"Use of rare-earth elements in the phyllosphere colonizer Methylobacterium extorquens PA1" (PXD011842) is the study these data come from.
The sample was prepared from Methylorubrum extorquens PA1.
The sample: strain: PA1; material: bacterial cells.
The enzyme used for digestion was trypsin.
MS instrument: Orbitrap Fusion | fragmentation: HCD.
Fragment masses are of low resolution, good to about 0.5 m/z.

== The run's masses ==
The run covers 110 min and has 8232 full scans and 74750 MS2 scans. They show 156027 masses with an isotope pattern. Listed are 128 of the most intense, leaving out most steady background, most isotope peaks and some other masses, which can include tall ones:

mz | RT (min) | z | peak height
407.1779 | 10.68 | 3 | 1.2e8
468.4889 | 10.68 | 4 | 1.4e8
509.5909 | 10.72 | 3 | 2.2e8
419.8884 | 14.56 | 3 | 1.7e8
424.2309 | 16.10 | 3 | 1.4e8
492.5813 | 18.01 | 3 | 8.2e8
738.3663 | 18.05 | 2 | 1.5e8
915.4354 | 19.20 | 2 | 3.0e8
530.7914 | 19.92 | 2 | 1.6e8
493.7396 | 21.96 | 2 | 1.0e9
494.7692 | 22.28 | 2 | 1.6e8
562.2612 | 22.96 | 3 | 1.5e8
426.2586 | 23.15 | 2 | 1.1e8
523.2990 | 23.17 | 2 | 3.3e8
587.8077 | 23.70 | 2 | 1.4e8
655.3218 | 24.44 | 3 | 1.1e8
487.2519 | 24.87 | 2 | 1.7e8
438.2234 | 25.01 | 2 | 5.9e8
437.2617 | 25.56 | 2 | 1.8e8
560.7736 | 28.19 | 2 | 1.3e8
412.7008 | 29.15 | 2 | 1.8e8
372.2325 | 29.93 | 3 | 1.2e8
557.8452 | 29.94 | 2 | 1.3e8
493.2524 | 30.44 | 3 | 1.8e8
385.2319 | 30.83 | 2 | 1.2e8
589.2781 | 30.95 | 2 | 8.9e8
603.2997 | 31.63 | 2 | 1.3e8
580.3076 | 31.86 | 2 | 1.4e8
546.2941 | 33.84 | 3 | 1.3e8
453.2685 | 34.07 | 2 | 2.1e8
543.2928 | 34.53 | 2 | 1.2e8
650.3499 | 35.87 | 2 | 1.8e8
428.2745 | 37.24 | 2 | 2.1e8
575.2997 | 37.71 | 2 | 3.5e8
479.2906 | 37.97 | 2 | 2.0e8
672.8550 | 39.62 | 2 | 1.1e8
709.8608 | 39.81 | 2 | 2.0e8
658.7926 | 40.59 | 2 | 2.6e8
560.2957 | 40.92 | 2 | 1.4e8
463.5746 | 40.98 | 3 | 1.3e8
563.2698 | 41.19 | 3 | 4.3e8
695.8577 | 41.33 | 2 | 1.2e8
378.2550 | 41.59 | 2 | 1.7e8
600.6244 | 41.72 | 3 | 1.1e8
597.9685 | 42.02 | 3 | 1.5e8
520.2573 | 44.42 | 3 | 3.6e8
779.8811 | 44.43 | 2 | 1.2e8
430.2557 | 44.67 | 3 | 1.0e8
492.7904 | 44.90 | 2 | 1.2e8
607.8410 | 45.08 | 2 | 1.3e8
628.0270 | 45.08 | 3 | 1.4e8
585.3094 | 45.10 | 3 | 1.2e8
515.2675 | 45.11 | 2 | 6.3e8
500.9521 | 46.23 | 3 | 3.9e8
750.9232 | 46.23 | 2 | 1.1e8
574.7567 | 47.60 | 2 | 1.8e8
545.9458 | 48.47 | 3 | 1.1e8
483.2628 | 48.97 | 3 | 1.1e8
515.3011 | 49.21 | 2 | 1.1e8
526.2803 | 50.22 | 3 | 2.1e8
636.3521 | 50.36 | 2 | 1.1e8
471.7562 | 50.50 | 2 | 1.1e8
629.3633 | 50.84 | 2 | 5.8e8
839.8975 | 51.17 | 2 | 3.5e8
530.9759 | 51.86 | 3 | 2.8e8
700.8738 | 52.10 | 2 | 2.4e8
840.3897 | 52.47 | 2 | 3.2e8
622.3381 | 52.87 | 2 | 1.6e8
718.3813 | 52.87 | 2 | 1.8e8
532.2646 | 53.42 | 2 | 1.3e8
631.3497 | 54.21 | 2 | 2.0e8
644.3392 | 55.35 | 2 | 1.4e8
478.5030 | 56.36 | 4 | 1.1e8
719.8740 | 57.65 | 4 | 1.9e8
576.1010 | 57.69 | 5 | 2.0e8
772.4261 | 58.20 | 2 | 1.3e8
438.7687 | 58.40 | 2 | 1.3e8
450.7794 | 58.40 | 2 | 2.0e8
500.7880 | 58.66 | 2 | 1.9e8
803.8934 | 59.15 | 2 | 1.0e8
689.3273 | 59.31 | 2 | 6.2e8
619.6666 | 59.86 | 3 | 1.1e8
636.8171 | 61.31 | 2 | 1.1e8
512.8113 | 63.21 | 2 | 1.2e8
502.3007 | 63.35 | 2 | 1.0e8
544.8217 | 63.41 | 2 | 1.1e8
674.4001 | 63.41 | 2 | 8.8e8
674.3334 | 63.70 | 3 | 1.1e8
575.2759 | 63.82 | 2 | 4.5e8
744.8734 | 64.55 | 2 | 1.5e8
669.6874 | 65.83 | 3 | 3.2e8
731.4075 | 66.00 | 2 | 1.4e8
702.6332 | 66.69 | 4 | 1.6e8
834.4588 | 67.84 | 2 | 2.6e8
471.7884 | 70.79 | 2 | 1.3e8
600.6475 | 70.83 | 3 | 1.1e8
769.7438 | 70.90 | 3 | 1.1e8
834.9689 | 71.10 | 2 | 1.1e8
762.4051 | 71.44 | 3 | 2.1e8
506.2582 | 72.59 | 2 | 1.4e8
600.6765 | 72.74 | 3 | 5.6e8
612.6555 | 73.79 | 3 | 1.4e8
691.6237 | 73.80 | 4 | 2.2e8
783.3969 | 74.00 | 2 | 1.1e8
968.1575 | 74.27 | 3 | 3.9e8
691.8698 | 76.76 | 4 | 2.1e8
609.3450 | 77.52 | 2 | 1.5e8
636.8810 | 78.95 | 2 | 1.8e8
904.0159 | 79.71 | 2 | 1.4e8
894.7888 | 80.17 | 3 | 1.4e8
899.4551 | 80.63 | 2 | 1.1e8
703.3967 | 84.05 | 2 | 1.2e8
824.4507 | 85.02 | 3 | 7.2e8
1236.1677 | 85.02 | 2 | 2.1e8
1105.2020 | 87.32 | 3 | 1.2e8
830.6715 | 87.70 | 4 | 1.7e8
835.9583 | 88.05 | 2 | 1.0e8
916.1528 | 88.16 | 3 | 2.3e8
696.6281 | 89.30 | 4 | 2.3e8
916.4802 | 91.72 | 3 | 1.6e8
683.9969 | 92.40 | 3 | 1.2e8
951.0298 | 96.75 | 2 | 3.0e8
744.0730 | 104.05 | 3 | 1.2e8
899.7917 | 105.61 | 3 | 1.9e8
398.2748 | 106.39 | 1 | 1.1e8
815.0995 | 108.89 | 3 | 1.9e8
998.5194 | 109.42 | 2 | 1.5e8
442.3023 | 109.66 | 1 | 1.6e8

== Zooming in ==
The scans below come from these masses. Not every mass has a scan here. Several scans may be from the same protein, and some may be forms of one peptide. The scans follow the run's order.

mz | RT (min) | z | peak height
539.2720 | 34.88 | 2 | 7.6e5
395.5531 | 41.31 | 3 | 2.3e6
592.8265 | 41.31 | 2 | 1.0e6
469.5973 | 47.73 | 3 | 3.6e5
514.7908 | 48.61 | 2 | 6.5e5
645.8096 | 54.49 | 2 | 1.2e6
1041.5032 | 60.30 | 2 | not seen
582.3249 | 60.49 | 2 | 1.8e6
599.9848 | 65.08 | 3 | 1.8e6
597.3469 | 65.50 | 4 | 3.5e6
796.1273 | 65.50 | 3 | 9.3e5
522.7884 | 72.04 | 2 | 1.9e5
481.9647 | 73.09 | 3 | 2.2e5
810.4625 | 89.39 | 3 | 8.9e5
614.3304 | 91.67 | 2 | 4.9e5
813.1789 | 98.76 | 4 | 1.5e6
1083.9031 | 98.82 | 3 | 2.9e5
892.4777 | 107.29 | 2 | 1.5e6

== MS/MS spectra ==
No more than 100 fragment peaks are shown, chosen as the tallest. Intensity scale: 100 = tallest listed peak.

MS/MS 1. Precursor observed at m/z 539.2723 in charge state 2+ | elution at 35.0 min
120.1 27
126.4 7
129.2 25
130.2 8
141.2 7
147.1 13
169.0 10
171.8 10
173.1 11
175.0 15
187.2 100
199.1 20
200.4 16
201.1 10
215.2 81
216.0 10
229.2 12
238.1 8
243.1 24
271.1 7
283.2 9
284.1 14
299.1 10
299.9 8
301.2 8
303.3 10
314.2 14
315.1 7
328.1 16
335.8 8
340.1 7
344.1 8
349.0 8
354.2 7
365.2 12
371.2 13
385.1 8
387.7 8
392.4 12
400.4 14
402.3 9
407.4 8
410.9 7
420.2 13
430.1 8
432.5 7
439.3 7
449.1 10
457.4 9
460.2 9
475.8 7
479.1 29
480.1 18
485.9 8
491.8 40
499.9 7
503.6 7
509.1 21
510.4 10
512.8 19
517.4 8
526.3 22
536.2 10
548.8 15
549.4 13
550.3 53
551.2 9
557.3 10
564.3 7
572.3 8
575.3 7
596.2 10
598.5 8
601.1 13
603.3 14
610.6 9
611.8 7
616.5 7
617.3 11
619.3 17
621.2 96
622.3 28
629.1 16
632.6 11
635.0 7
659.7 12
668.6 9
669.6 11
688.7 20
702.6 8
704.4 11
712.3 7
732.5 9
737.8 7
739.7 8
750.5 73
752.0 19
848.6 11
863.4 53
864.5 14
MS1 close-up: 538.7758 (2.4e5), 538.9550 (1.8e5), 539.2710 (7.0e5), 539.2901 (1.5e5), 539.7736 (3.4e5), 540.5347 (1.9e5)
Peptide call: TLLEAASC[Carbamidomethyl]GR, probability 99%
Protein: Putative glycosyl transferase (TK0001_3961, A0A2N9ATD6, Methylorubrum extorquens)
Fragment ions: {"175.0": "y1", "187.2": "a2", "215.2": "b2", "328.1": "b3", "439.3": "b4-H2O", "457.4": "b4", "479.1": "y4", "550.3": "y5", "551.2": "y5 iso1", "621.2": "y6", "622.3": "y6 iso1", "750.5": "y7", "863.4": "y8", "864.5": "y8 iso1"}

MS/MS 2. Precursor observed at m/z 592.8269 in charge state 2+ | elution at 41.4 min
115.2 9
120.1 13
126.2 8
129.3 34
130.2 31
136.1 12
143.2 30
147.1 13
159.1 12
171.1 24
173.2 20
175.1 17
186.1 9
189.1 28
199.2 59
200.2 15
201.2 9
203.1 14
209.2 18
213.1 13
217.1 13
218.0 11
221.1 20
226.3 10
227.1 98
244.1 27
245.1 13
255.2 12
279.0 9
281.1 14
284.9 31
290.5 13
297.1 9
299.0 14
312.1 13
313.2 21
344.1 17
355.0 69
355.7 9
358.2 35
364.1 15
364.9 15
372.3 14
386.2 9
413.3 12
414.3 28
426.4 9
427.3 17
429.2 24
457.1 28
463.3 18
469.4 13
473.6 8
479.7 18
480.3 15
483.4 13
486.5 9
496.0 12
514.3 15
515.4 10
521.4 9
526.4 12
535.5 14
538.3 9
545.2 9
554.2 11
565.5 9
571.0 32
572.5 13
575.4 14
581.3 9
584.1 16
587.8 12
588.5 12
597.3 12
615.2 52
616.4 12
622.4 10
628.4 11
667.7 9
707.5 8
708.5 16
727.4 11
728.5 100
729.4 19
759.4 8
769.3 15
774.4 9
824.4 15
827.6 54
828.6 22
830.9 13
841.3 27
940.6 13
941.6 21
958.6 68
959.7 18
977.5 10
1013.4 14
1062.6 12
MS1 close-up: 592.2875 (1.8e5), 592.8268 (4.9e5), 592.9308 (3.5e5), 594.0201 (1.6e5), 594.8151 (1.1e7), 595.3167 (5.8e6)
Peptide call: ILMVLTSHDR, probability 99%
Protein: ThiJ/PfpI domain protein (Mchl_4837, B7KSD5, Methylorubrum extorquens)
Fragment ions: {"175.1": "y1", "199.2": "a2", "209.2": "b2-H2O", "227.1": "b2", "358.2": "b3", "427.3": "y3", "429.2": "a4", "457.1": "b4", "514.3": "y4", "615.2": "y5", "616.4": "y5 iso1", "728.5": "y6", "729.4": "y6 iso1", "827.6": "y7", "828.6": "y7 iso1", "958.6": "y8", "959.7": "y8 iso1"}

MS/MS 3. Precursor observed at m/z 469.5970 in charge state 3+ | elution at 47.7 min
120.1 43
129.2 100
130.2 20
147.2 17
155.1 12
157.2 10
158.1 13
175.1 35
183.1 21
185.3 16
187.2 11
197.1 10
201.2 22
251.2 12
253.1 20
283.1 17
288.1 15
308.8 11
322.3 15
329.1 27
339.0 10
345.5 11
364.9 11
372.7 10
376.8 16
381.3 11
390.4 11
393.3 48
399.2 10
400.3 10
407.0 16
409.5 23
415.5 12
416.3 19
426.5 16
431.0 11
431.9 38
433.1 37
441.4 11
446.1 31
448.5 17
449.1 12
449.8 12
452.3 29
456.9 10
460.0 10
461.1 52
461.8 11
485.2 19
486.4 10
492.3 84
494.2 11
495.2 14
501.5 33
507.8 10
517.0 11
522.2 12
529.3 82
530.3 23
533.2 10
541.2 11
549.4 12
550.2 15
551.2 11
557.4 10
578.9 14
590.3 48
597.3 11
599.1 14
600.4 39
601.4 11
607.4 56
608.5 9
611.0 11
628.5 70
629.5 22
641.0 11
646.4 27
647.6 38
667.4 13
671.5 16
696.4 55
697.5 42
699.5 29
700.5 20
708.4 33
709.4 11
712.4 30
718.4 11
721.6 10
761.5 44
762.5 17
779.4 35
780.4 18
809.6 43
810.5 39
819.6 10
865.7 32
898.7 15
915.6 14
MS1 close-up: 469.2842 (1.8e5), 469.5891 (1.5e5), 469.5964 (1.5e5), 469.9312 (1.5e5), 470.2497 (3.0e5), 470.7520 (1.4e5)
Peptide call: SRATLVATDVFAR, probability 99%
Protein: Patatin-like phospholipase (TK0001_0911, A0A2N9AJL7, Methylorubrum extorquens)
Fragment ions: {"120.1": "F immonium", "157.2": "y1-H2O", "158.1": "y1-NH3 or b3++", "175.1": "y1", "390.4": "y7++", "393.3": "y3", "399.2": "b4-NH3", "416.3": "b4", "492.3": "y4", "507.8": "b10++", "529.3": "b5", "530.3": "b5 iso1", "607.4": "y5", "608.5": "y5 iso1", "628.5": "b6", "629.5": "b6 iso1", "699.5": "b7", "708.4": "y6", "709.4": "y6 iso1", "779.4": "y7", "780.4": "y7 iso1", "915.6": "b9"}

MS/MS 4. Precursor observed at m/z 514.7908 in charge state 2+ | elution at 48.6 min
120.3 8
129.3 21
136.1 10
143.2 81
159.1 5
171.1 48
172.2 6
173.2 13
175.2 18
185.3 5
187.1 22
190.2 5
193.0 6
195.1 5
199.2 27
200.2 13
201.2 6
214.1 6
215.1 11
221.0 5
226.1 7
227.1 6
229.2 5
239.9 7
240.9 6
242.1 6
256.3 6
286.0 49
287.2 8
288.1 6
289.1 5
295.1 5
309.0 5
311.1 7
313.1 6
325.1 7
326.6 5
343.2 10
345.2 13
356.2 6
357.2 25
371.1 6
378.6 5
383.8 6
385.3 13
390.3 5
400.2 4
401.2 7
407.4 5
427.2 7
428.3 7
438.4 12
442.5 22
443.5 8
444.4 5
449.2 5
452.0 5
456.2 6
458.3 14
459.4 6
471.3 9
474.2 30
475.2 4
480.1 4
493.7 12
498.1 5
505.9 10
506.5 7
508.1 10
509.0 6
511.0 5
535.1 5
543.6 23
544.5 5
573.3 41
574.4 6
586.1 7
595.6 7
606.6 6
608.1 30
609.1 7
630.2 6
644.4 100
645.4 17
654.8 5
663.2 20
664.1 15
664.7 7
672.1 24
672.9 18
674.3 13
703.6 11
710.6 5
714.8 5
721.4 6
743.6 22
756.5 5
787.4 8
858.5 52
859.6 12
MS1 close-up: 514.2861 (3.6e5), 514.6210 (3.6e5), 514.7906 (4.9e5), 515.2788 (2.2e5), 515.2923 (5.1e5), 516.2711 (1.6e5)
Peptide call: GIDVAVEAVR, probability 99%
Protein: Putative glycosyl transferase (TK0001_3961, A0A2N9ATD6, Methylorubrum extorquens)
Fragment ions: {"143.2": "a2", "171.1": "b2", "175.2": "y1", "286.0": "b3", "345.2": "y3", "357.2": "a4", "385.3": "b4", "474.2": "y4", "475.2": "y4 iso1", "505.9": "precursor-H2O++", "573.3": "y5", "574.4": "y5 iso1", "644.4": "y6", "645.4": "y6 iso1", "743.6": "y7", "858.5": "y8", "859.6": "y8 iso1"}

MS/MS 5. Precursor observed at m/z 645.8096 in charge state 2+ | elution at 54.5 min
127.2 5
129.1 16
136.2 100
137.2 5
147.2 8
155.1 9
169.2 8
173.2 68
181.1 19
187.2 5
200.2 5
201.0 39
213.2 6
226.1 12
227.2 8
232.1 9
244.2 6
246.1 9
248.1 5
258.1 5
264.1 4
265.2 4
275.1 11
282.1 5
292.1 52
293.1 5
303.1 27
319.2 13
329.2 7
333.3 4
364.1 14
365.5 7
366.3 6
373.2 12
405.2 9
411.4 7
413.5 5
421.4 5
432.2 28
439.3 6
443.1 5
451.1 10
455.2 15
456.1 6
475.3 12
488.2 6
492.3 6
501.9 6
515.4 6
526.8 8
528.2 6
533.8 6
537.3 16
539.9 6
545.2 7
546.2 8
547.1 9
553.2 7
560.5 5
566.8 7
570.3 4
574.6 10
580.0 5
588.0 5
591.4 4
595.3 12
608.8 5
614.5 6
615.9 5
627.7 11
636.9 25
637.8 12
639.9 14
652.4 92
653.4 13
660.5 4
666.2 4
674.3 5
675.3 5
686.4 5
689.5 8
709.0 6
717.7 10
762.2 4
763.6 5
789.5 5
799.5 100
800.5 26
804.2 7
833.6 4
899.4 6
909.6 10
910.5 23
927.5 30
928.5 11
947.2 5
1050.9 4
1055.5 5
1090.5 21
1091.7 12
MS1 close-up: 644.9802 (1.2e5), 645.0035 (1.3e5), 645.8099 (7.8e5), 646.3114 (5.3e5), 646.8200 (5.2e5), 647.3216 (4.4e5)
Peptide call: SLYQFGYEAGR, probability 99%
Protein: Patatin-like phospholipase (TK0001_0911, A0A2N9AJL7, Methylorubrum extorquens)
Fragment ions: {"136.2": "Y immonium", "173.2": "a2", "201.0": "b2", "232.1": "y2", "303.1": "y3", "364.1": "b3", "432.2": "y4", "475.3": "b4-NH3", "492.3": "b4", "595.3": "y5", "636.9": "precursor-H2O++", "652.4": "y6", "653.4": "y6 iso1", "799.5": "y7", "800.5": "y7 iso1", "927.5": "y8", "928.5": "y8 iso1", "1090.5": "y9", "1091.7": "y9 iso1"}

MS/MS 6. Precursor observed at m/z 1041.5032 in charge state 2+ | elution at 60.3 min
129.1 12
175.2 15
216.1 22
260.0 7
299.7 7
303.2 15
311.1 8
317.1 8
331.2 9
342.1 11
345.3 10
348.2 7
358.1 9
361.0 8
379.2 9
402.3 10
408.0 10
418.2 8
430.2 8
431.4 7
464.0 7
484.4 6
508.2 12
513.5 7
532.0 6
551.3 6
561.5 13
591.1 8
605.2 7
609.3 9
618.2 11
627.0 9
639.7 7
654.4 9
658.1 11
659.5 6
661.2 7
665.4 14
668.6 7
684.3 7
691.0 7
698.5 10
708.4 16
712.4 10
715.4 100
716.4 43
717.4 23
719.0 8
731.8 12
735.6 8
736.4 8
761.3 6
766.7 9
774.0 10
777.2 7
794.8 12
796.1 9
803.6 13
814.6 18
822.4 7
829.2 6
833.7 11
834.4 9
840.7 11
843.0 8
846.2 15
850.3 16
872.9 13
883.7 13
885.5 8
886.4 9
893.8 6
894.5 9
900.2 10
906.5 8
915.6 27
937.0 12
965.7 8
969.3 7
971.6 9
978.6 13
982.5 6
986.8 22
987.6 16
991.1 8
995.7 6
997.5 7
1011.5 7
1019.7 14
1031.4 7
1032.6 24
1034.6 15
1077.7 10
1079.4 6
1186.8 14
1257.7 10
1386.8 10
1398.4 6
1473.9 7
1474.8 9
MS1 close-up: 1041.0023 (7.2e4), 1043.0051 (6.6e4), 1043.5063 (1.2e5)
Peptide call: TNYTESEAEAATVPGMVGVR, probability 90%
Protein: Patatin-like phospholipase (TK0001_0911, A0A2N9AJL7, Methylorubrum extorquens)
Fragment ions: {"175.2": "y1", "216.1": "b2", "331.2": "y3", "379.2": "b3", "430.2": "y4", "561.5": "y5", "609.3": "b5", "618.2": "y6", "698.5": "y7-NH3", "715.4": "y7", "716.4": "y7 iso1", "814.6": "y8", "915.6": "y9", "986.8": "y10", "991.1": "y19++", "997.5": "a9", "1032.6": "precursor-H2O++", "1186.8": "y12", "1257.7": "y13", "1386.8": "y14", "1473.9": "y15"}

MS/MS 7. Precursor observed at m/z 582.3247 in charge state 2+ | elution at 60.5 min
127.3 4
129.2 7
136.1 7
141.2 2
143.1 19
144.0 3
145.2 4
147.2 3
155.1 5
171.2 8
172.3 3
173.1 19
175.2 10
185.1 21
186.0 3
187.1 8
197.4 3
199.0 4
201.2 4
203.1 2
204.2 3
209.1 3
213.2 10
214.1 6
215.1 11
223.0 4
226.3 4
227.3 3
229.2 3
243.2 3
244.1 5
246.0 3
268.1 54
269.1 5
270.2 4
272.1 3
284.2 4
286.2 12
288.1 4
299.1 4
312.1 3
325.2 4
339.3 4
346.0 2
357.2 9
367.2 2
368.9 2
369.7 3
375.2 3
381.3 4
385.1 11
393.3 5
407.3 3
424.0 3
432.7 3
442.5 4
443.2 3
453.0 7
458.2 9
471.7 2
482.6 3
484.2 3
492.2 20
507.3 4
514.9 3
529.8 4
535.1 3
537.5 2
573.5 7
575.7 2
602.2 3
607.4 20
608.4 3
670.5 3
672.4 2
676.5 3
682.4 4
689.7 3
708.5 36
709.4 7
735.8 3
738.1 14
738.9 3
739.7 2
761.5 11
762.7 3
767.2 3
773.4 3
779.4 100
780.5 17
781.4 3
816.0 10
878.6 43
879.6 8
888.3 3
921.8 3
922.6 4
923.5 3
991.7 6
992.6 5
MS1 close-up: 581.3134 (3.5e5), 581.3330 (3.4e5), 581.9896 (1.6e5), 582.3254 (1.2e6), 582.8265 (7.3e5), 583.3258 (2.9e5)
Against scan 3, this peptide measures about 243.13 Da lighter. Recurring here: that scan's y1, y3, y4, y5, y6 and y7. Shifted by that mass: that scan's b4 to 173.1 (b2 here), b5 to 286.2 (b3 here), b6 to 385.1 (b4 here), b9 to 672.4 (b7 here).
Peptide call: ATLVATDVFAR, probability 99%
Protein: Patatin-like phospholipase (TK0001_0911, A0A2N9AJL7, Methylorubrum extorquens)
Fragment ions: {"145.2": "a2", "155.1": "b2-H2O", "173.1": "b2", "175.2": "y1", "268.1": "b3-H2O", "286.2": "b3", "357.2": "a4", "385.1": "b4", "393.3": "y3", "492.2": "y4", "607.4": "y5", "608.4": "y5 iso1", "672.4": "b7", "708.5": "y6", "709.4": "y6 iso1", "761.5": "y7-H2O", "779.4": "y7", "780.5": "y7 iso1", "878.6": "y8", "879.6": "y8 iso1", "991.7": "y9", "992.6": "y9 iso1"}

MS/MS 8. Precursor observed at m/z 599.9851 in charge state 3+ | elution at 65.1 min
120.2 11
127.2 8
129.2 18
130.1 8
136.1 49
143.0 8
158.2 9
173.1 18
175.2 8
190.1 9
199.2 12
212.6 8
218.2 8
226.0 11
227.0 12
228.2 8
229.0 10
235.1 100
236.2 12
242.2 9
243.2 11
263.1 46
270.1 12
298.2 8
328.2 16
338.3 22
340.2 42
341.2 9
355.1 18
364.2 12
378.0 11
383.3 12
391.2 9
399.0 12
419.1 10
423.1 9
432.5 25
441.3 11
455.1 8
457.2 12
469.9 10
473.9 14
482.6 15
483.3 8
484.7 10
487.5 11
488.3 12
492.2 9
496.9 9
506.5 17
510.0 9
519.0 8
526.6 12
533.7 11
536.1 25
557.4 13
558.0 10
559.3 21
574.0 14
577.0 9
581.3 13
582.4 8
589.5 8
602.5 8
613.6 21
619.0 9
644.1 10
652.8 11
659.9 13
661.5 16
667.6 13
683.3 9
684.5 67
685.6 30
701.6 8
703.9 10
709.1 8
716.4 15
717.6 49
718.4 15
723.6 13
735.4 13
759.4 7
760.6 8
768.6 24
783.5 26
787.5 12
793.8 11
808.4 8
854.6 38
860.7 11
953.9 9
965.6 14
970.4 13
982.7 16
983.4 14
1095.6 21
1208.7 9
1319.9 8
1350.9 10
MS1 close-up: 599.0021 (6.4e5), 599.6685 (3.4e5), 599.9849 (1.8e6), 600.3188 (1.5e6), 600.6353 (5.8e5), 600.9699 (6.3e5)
Peptide call: YVTPELLQAVAEEHAK, probability 99%
Protein: Patatin-like phospholipase (TK0001_0911, A0A2N9AJL7, Methylorubrum extorquens)
Fragment ions: {"129.2": "y1-H2O", "136.1": "Y immonium", "218.2": "y2", "235.1": "a2", "263.1": "b2", "364.2": "b3", "492.2": "y9++", "558.0": "b10++", "684.5": "y6", "685.6": "y6 iso1", "717.6": "y13++", "759.4": "y14-H2O++", "768.6": "y14++", "783.5": "y7", "854.6": "y8", "982.7": "y9", "1095.6": "y10", "1208.7": "y11", "1319.9": "y12-H2O"}

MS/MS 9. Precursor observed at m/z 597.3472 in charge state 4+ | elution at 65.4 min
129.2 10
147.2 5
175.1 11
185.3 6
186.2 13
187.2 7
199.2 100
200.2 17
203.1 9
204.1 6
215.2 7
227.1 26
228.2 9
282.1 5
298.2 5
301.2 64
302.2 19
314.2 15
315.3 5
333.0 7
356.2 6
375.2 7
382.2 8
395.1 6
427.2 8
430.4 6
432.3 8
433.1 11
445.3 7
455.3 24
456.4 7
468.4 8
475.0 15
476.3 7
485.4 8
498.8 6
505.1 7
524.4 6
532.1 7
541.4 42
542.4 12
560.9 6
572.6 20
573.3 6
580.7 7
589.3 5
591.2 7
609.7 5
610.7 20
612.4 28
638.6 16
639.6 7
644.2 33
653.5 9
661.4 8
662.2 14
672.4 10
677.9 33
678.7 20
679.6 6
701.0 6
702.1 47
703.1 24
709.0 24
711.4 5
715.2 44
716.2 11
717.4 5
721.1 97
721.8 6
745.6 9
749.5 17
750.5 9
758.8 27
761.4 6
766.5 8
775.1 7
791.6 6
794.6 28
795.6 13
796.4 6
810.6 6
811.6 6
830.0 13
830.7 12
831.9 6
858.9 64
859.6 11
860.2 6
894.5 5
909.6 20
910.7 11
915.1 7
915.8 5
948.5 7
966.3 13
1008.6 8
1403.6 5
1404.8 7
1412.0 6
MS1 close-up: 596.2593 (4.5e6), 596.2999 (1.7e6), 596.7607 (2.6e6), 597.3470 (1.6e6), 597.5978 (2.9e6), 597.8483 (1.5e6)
Peptide call: LIETTLGAGKPLALVC[Carbamidomethyl]HAPGVLR, probability 99%
Protein: ThiJ/PfpI domain protein (Mchl_4837, B7KSD5, Methylorubrum extorquens)
Fragment ions: {"175.1": "y1", "199.2": "a2", "227.1": "b2", "356.2": "b3", "455.3": "y8++", "468.4": "y13+++", "541.4": "y5", "542.4": "y5 iso1", "572.6": "y17+++", "612.4": "y6", "644.2": "y19+++", "653.5": "y12++", "677.9": "y20+++", "702.1": "y13++", "721.1": "y21+++", "749.5": "y7", "750.5": "y7 iso1", "758.8": "y22+++", "794.6": "y15++", "830.0": "y16++", "858.9": "y17++", "909.6": "y8", "910.7": "y8 iso1", "1008.6": "y9"}

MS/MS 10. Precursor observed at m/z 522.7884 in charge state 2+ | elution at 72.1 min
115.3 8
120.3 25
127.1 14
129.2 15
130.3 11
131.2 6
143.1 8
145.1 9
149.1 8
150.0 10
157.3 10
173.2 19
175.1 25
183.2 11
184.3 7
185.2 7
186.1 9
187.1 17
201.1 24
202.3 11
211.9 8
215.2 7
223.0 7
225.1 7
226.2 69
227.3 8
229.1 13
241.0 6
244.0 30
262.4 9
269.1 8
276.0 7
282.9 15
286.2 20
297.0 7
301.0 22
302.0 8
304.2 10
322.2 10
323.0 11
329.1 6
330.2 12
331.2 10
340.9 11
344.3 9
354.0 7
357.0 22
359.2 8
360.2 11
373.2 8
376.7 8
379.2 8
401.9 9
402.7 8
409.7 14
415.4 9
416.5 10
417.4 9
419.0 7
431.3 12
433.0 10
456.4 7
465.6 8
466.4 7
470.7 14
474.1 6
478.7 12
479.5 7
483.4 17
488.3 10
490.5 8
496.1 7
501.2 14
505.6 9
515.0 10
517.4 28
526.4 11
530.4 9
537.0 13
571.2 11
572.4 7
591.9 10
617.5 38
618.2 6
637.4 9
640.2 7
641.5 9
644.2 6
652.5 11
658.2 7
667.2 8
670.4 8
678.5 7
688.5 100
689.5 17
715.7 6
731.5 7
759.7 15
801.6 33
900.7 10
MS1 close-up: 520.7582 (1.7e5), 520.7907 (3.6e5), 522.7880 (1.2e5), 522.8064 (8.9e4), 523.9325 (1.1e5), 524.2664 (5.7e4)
Peptide call: unidentified

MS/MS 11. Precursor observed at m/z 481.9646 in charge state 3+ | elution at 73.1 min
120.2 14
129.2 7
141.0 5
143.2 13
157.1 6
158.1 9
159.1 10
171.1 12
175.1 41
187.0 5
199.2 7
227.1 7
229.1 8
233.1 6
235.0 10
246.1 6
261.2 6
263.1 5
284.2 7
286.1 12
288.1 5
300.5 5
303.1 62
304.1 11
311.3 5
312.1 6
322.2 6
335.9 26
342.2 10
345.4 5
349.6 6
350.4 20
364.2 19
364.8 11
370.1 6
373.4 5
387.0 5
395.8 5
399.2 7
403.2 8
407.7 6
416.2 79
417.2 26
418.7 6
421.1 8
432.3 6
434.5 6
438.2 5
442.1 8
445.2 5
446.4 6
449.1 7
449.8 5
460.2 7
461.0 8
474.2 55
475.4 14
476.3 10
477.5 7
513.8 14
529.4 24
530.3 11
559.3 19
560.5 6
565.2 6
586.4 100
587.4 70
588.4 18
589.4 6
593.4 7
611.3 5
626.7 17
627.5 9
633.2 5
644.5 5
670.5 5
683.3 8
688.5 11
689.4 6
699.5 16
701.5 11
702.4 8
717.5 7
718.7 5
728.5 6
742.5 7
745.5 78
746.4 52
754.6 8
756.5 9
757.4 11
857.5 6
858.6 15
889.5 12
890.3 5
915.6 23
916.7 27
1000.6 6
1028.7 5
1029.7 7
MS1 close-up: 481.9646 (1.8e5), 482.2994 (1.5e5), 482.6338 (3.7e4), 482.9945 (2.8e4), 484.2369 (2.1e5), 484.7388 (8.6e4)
Peptide call: RVFALTGLGLLGAR, probability 99%
Protein: Putative glycosyl transferase (TK0001_3961, A0A2N9ATD6, Methylorubrum extorquens)
Fragment ions: {"120.2": "F immonium", "129.2": "a1", "157.1": "y1-H2O", "158.1": "y1-NH3", "175.1": "y1", "246.1": "y2", "303.1": "y3", "350.4": "y7++", "364.2": "b7-H2O++", "399.2": "y4-NH3", "403.2": "b3", "416.2": "y4", "417.2": "y4 iso1", "474.2": "b4", "475.4": "b4 iso1", "529.4": "y5", "530.3": "y5 iso1", "586.4": "y6", "644.5": "y13++", "688.5": "b6", "689.4": "b6 iso1", "699.5": "y7", "745.5": "b7", "756.5": "y8", "857.5": "y9", "858.6": "b8", "915.6": "b9", "1028.7": "b10"}

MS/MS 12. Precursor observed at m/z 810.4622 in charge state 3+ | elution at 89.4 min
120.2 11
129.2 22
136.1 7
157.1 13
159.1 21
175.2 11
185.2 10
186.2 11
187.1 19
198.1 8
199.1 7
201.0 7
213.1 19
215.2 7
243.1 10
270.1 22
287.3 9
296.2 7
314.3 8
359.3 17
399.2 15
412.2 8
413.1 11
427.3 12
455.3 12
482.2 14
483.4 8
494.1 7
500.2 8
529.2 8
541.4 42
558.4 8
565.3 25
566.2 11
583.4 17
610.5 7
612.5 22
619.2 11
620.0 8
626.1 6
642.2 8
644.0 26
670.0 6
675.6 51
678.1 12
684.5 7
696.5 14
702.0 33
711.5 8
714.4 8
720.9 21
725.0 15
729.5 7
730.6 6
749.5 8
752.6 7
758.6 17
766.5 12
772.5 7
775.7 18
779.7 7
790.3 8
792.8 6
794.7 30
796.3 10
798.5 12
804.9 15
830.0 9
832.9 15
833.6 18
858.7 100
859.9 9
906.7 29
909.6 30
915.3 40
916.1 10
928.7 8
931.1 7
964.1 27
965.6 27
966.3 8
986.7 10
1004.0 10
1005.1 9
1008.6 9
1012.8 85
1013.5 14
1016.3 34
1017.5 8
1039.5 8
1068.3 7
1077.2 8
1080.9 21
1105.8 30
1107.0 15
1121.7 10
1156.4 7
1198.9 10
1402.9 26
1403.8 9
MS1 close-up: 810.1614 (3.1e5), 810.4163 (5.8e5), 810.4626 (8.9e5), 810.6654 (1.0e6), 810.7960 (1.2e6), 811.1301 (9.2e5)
Relative to scan 9, the neutral mass is about 43.01 Da heavier. Shared peaks include scan 9's y8, y8++, y9, y13++, y15++, y16++, y17++ and y20+++. Moved by the same mass: scan 9's b3 to 399.2.
Peptide call: [Carbamyl]-LIETTLGAGKPLALVC[Carbamidomethyl]HAPGVLR, probability 85%
Protein: ThiJ/PfpI domain protein (Mchl_4837, B7KSD5, Methylorubrum extorquens)
Fragment ions: {"129.2": "a1", "157.1": "b1 or y1-H2O", "175.2": "y1", "270.1": "b2 or y2-H2O", "399.2": "b3", "427.3": "y4-NH3", "455.3": "y8++", "500.2": "b4", "541.4": "y5", "583.4": "b5-H2O", "612.5": "y6", "678.1": "y20+++", "696.5": "b6-H2O", "702.0": "y13++", "711.5": "b14++", "714.4": "b6", "749.5": "y7", "794.7": "y15++", "830.0": "y16++", "858.7": "y17++", "909.6": "y8", "915.3": "y18++", "965.6": "y19++", "1008.6": "y9", "1016.3": "y20++", "1080.9": "y21++", "1121.7": "y10", "1402.9": "y13", "1403.8": "y13 iso1"}

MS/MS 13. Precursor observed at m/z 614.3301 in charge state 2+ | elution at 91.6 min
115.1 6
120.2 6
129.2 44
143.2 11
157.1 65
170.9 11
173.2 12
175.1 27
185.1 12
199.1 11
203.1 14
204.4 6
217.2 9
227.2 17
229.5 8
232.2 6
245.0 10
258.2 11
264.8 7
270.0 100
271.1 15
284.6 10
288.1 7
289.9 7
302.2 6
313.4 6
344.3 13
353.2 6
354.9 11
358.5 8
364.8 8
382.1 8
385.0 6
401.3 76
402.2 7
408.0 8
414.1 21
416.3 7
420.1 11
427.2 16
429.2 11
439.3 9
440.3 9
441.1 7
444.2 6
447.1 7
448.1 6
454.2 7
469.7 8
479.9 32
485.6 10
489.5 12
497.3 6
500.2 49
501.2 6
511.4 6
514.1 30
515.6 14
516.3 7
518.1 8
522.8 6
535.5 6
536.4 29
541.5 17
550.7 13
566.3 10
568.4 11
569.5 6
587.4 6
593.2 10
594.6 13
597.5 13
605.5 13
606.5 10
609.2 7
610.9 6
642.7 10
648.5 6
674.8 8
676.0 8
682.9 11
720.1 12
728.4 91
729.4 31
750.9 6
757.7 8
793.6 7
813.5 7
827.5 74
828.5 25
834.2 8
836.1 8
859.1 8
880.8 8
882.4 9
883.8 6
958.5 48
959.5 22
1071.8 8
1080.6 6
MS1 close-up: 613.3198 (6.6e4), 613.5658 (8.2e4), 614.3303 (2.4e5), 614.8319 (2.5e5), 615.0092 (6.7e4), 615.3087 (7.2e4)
Relative to scan 2, this peptide measures about 43.01 Da heavier. Shared peaks include scan 2's y1, y3, y4, y6, y7 and y8. Moved by the same mass: scan 2's b2 to 270.0, b3 to 401.3, b4 to 500.2.
Peptide call: [Carbamyl]-ILMVLTSHDR, probability 90%
Protein: ThiJ/PfpI domain protein (Mchl_4837, B7KSD5, Methylorubrum extorquens)
Fragment ions: {"129.2": "a1", "157.1": "b1", "175.1": "y1", "270.0": "b2", "364.8": "y6++", "401.3": "b3", "402.2": "b3 iso1", "427.2": "y3", "479.9": "y8++", "500.2": "b4", "501.2": "b4 iso1", "514.1": "y4", "536.4": "y9++", "605.5": "precursor-H2O++", "728.4": "y6", "729.4": "y6 iso1", "827.5": "y7", "828.5": "y7 iso1", "958.5": "y8", "959.5": "y8 iso1"}

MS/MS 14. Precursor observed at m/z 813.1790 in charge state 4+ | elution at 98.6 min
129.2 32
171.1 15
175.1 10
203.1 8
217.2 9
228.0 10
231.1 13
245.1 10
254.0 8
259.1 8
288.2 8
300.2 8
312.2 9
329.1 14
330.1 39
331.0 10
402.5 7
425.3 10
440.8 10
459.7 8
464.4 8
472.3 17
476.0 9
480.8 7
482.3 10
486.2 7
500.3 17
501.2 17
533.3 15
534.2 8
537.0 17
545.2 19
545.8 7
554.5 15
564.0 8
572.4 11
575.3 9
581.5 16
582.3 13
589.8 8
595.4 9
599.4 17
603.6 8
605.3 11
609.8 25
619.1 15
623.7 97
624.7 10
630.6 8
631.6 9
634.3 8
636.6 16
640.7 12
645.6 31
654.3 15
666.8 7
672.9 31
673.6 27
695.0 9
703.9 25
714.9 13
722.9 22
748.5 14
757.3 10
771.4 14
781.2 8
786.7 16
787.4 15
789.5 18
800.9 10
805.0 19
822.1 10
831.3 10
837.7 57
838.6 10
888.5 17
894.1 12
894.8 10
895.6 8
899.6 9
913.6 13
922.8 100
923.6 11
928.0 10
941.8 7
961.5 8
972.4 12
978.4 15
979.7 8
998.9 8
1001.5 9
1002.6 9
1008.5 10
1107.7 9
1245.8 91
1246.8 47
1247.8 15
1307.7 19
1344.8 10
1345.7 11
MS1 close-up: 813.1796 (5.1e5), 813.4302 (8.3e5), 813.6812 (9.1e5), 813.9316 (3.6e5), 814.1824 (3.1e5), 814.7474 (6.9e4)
Peptide call: KVTGFTNTEEEAVGLTEVVPFLVEDELKR, probability 99%
Protein: a variant or close relative of ThiJ/PfpI domain protein (Mchl_4837, B7KSD5, Methylorubrum extorquens)
Fragment ions: {"175.1": "y1", "228.0": "b2", "312.2": "b3-NH3", "329.1": "b3", "425.3": "b8++", "533.3": "b5", "554.5": "b10++", "619.1": "b11++", "623.7": "y10++", "634.3": "b6", "672.9": "y11++", "703.9": "b13++", "748.5": "b7", "789.5": "y6", "837.7": "y14++", "888.5": "y7", "894.1": "y15++", "922.8": "y16++", "961.5": "b9-NH3", "972.4": "y17++", "978.4": "b9", "1001.5": "y8", "1008.5": "y27+++", "1107.7": "b10", "1245.8": "y10", "1246.8": "y10 iso1", "1307.7": "b12", "1344.8": "y11"}

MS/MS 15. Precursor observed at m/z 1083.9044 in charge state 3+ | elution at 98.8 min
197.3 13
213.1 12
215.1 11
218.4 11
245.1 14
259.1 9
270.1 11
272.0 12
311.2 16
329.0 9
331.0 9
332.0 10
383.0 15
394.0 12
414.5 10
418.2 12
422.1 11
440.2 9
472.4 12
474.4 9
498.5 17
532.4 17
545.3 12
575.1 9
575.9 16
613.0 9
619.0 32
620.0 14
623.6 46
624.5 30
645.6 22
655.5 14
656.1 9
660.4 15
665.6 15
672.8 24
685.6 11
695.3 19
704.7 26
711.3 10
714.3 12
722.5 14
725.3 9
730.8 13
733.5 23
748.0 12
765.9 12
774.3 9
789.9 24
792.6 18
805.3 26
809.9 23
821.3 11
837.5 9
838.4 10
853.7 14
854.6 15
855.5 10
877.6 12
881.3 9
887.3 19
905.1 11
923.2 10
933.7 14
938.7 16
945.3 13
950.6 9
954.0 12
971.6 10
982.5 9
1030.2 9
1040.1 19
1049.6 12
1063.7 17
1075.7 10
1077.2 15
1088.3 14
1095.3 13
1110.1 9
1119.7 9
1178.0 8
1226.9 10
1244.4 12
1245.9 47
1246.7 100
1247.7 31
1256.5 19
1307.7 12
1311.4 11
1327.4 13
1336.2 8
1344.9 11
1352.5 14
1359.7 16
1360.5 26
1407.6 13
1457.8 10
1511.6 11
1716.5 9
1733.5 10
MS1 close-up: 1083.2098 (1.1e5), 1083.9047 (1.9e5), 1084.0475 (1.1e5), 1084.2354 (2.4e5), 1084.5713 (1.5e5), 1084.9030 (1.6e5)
Same neutral mass as scan 14, in a different charge state and at about the same time. Shared peaks include scan 14's b11++, b12, y10, y10++ and y14++.
Peptide call: KVTGFTNTEEEAVGLTEVVPFLVEDELKR, probability 98%
Protein: a variant or close relative of ThiJ/PfpI domain protein (Mchl_4837, B7KSD5, Methylorubrum extorquens)
Fragment ions: {"311.2": "b3-H2O", "545.3": "y4", "575.1": "y9++", "619.0": "b11++", "623.6": "y10++", "660.4": "y5", "722.5": "y12++", "837.5": "y14++", "1245.9": "y10", "1307.7": "b12", "1359.7": "y24++", "1511.6": "y27++"}

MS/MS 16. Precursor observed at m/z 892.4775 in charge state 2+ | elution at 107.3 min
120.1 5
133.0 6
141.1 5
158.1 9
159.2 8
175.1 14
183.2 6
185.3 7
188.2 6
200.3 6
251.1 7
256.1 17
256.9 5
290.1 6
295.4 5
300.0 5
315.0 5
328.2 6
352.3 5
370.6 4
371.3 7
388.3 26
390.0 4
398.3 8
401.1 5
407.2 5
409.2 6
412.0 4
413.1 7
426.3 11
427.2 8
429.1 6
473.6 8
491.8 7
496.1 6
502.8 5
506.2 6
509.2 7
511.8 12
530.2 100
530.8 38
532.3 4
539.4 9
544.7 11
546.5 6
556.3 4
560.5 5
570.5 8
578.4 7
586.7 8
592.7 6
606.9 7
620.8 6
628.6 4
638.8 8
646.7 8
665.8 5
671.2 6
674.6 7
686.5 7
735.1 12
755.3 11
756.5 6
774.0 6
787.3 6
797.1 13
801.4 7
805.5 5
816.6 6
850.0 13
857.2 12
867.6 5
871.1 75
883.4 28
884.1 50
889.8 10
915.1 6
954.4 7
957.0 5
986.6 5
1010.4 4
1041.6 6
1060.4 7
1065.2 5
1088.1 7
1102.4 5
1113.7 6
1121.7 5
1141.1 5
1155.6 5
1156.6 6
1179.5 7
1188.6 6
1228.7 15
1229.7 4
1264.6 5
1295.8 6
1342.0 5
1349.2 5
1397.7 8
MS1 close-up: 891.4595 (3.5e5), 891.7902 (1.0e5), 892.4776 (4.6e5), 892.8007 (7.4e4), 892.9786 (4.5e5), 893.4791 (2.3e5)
Peptide call: none found

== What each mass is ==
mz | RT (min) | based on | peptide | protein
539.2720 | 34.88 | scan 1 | TLLEAASC[Carbamidomethyl]GR | Putative glycosyl transferase (A0A2N9ATD6)
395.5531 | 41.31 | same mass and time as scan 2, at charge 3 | ILMVLTSHDR | ThiJ/PfpI domain protein (B7KSD5)
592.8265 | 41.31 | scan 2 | ILMVLTSHDR | ThiJ/PfpI domain protein (B7KSD5)
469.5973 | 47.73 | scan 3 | SRATLVATDVFAR | Patatin-like phospholipase (A0A2N9AJL7)
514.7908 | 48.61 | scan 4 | GIDVAVEAVR | Putative glycosyl transferase (A0A2N9ATD6)
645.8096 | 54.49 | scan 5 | SLYQFGYEAGR | Patatin-like phospholipase (A0A2N9AJL7)
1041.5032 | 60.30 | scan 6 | TNYTESEAEAATVPGMVGVR | Patatin-like phospholipase (A0A2N9AJL7)
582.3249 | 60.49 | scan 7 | ATLVATDVFAR | Patatin-like phospholipase (A0A2N9AJL7)
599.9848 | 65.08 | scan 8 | YVTPELLQAVAEEHAK | Patatin-like phospholipase (A0A2N9AJL7)
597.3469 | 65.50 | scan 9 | LIETTLGAGKPLALVC[Carbamidomethyl]HAPGVLR | ThiJ/PfpI domain protein (B7KSD5)
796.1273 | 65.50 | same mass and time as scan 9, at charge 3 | LIETTLGAGKPLALVC[Carbamidomethyl]HAPGVLR | ThiJ/PfpI domain protein (B7KSD5)
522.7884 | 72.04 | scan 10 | no label | -
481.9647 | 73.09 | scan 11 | RVFALTGLGLLGAR | Putative glycosyl transferase (A0A2N9ATD6)
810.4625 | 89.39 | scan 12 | [Carbamyl]-LIETTLGAGKPLALVC[Carbamidomethyl]HAPGVLR | ThiJ/PfpI domain protein (B7KSD5)
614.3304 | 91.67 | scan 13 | [Carbamyl]-ILMVLTSHDR | ThiJ/PfpI domain protein (B7KSD5)
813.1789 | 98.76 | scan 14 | KVTGFTNTEEEAVGLTEVVPFLVEDELKR | a variant or close relative of ThiJ/PfpI domain protein (B7KSD5)
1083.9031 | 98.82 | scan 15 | KVTGFTNTEEEAVGLTEVVPFLVEDELKR | a variant or close relative of ThiJ/PfpI domain protein (B7KSD5)
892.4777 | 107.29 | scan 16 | no label | -

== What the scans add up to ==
- Scans 1, 4 and 11: 3 peptides of Putative glycosyl transferase (TK0001_3961, A0A2N9ATD6, Methylorubrum extorquens). These scans cover residues 124-137, 221-230 and 300-309 of its 389 residues.
- Scans 2, 9, 12, 13, 14 and 15: 3 peptides of ThiJ/PfpI domain protein (Mchl_4837, B7KSD5, Methylorubrum extorquens) or of its close relatives.
- Scans 3, 5, 6, 7 and 8: 5 peptides of Patatin-like phospholipase (TK0001_0911, A0A2N9AJL7, Methylorubrum extorquens). These scans cover residues 31-50, 171-186, 320-332 and 363-373 of its 399 residues.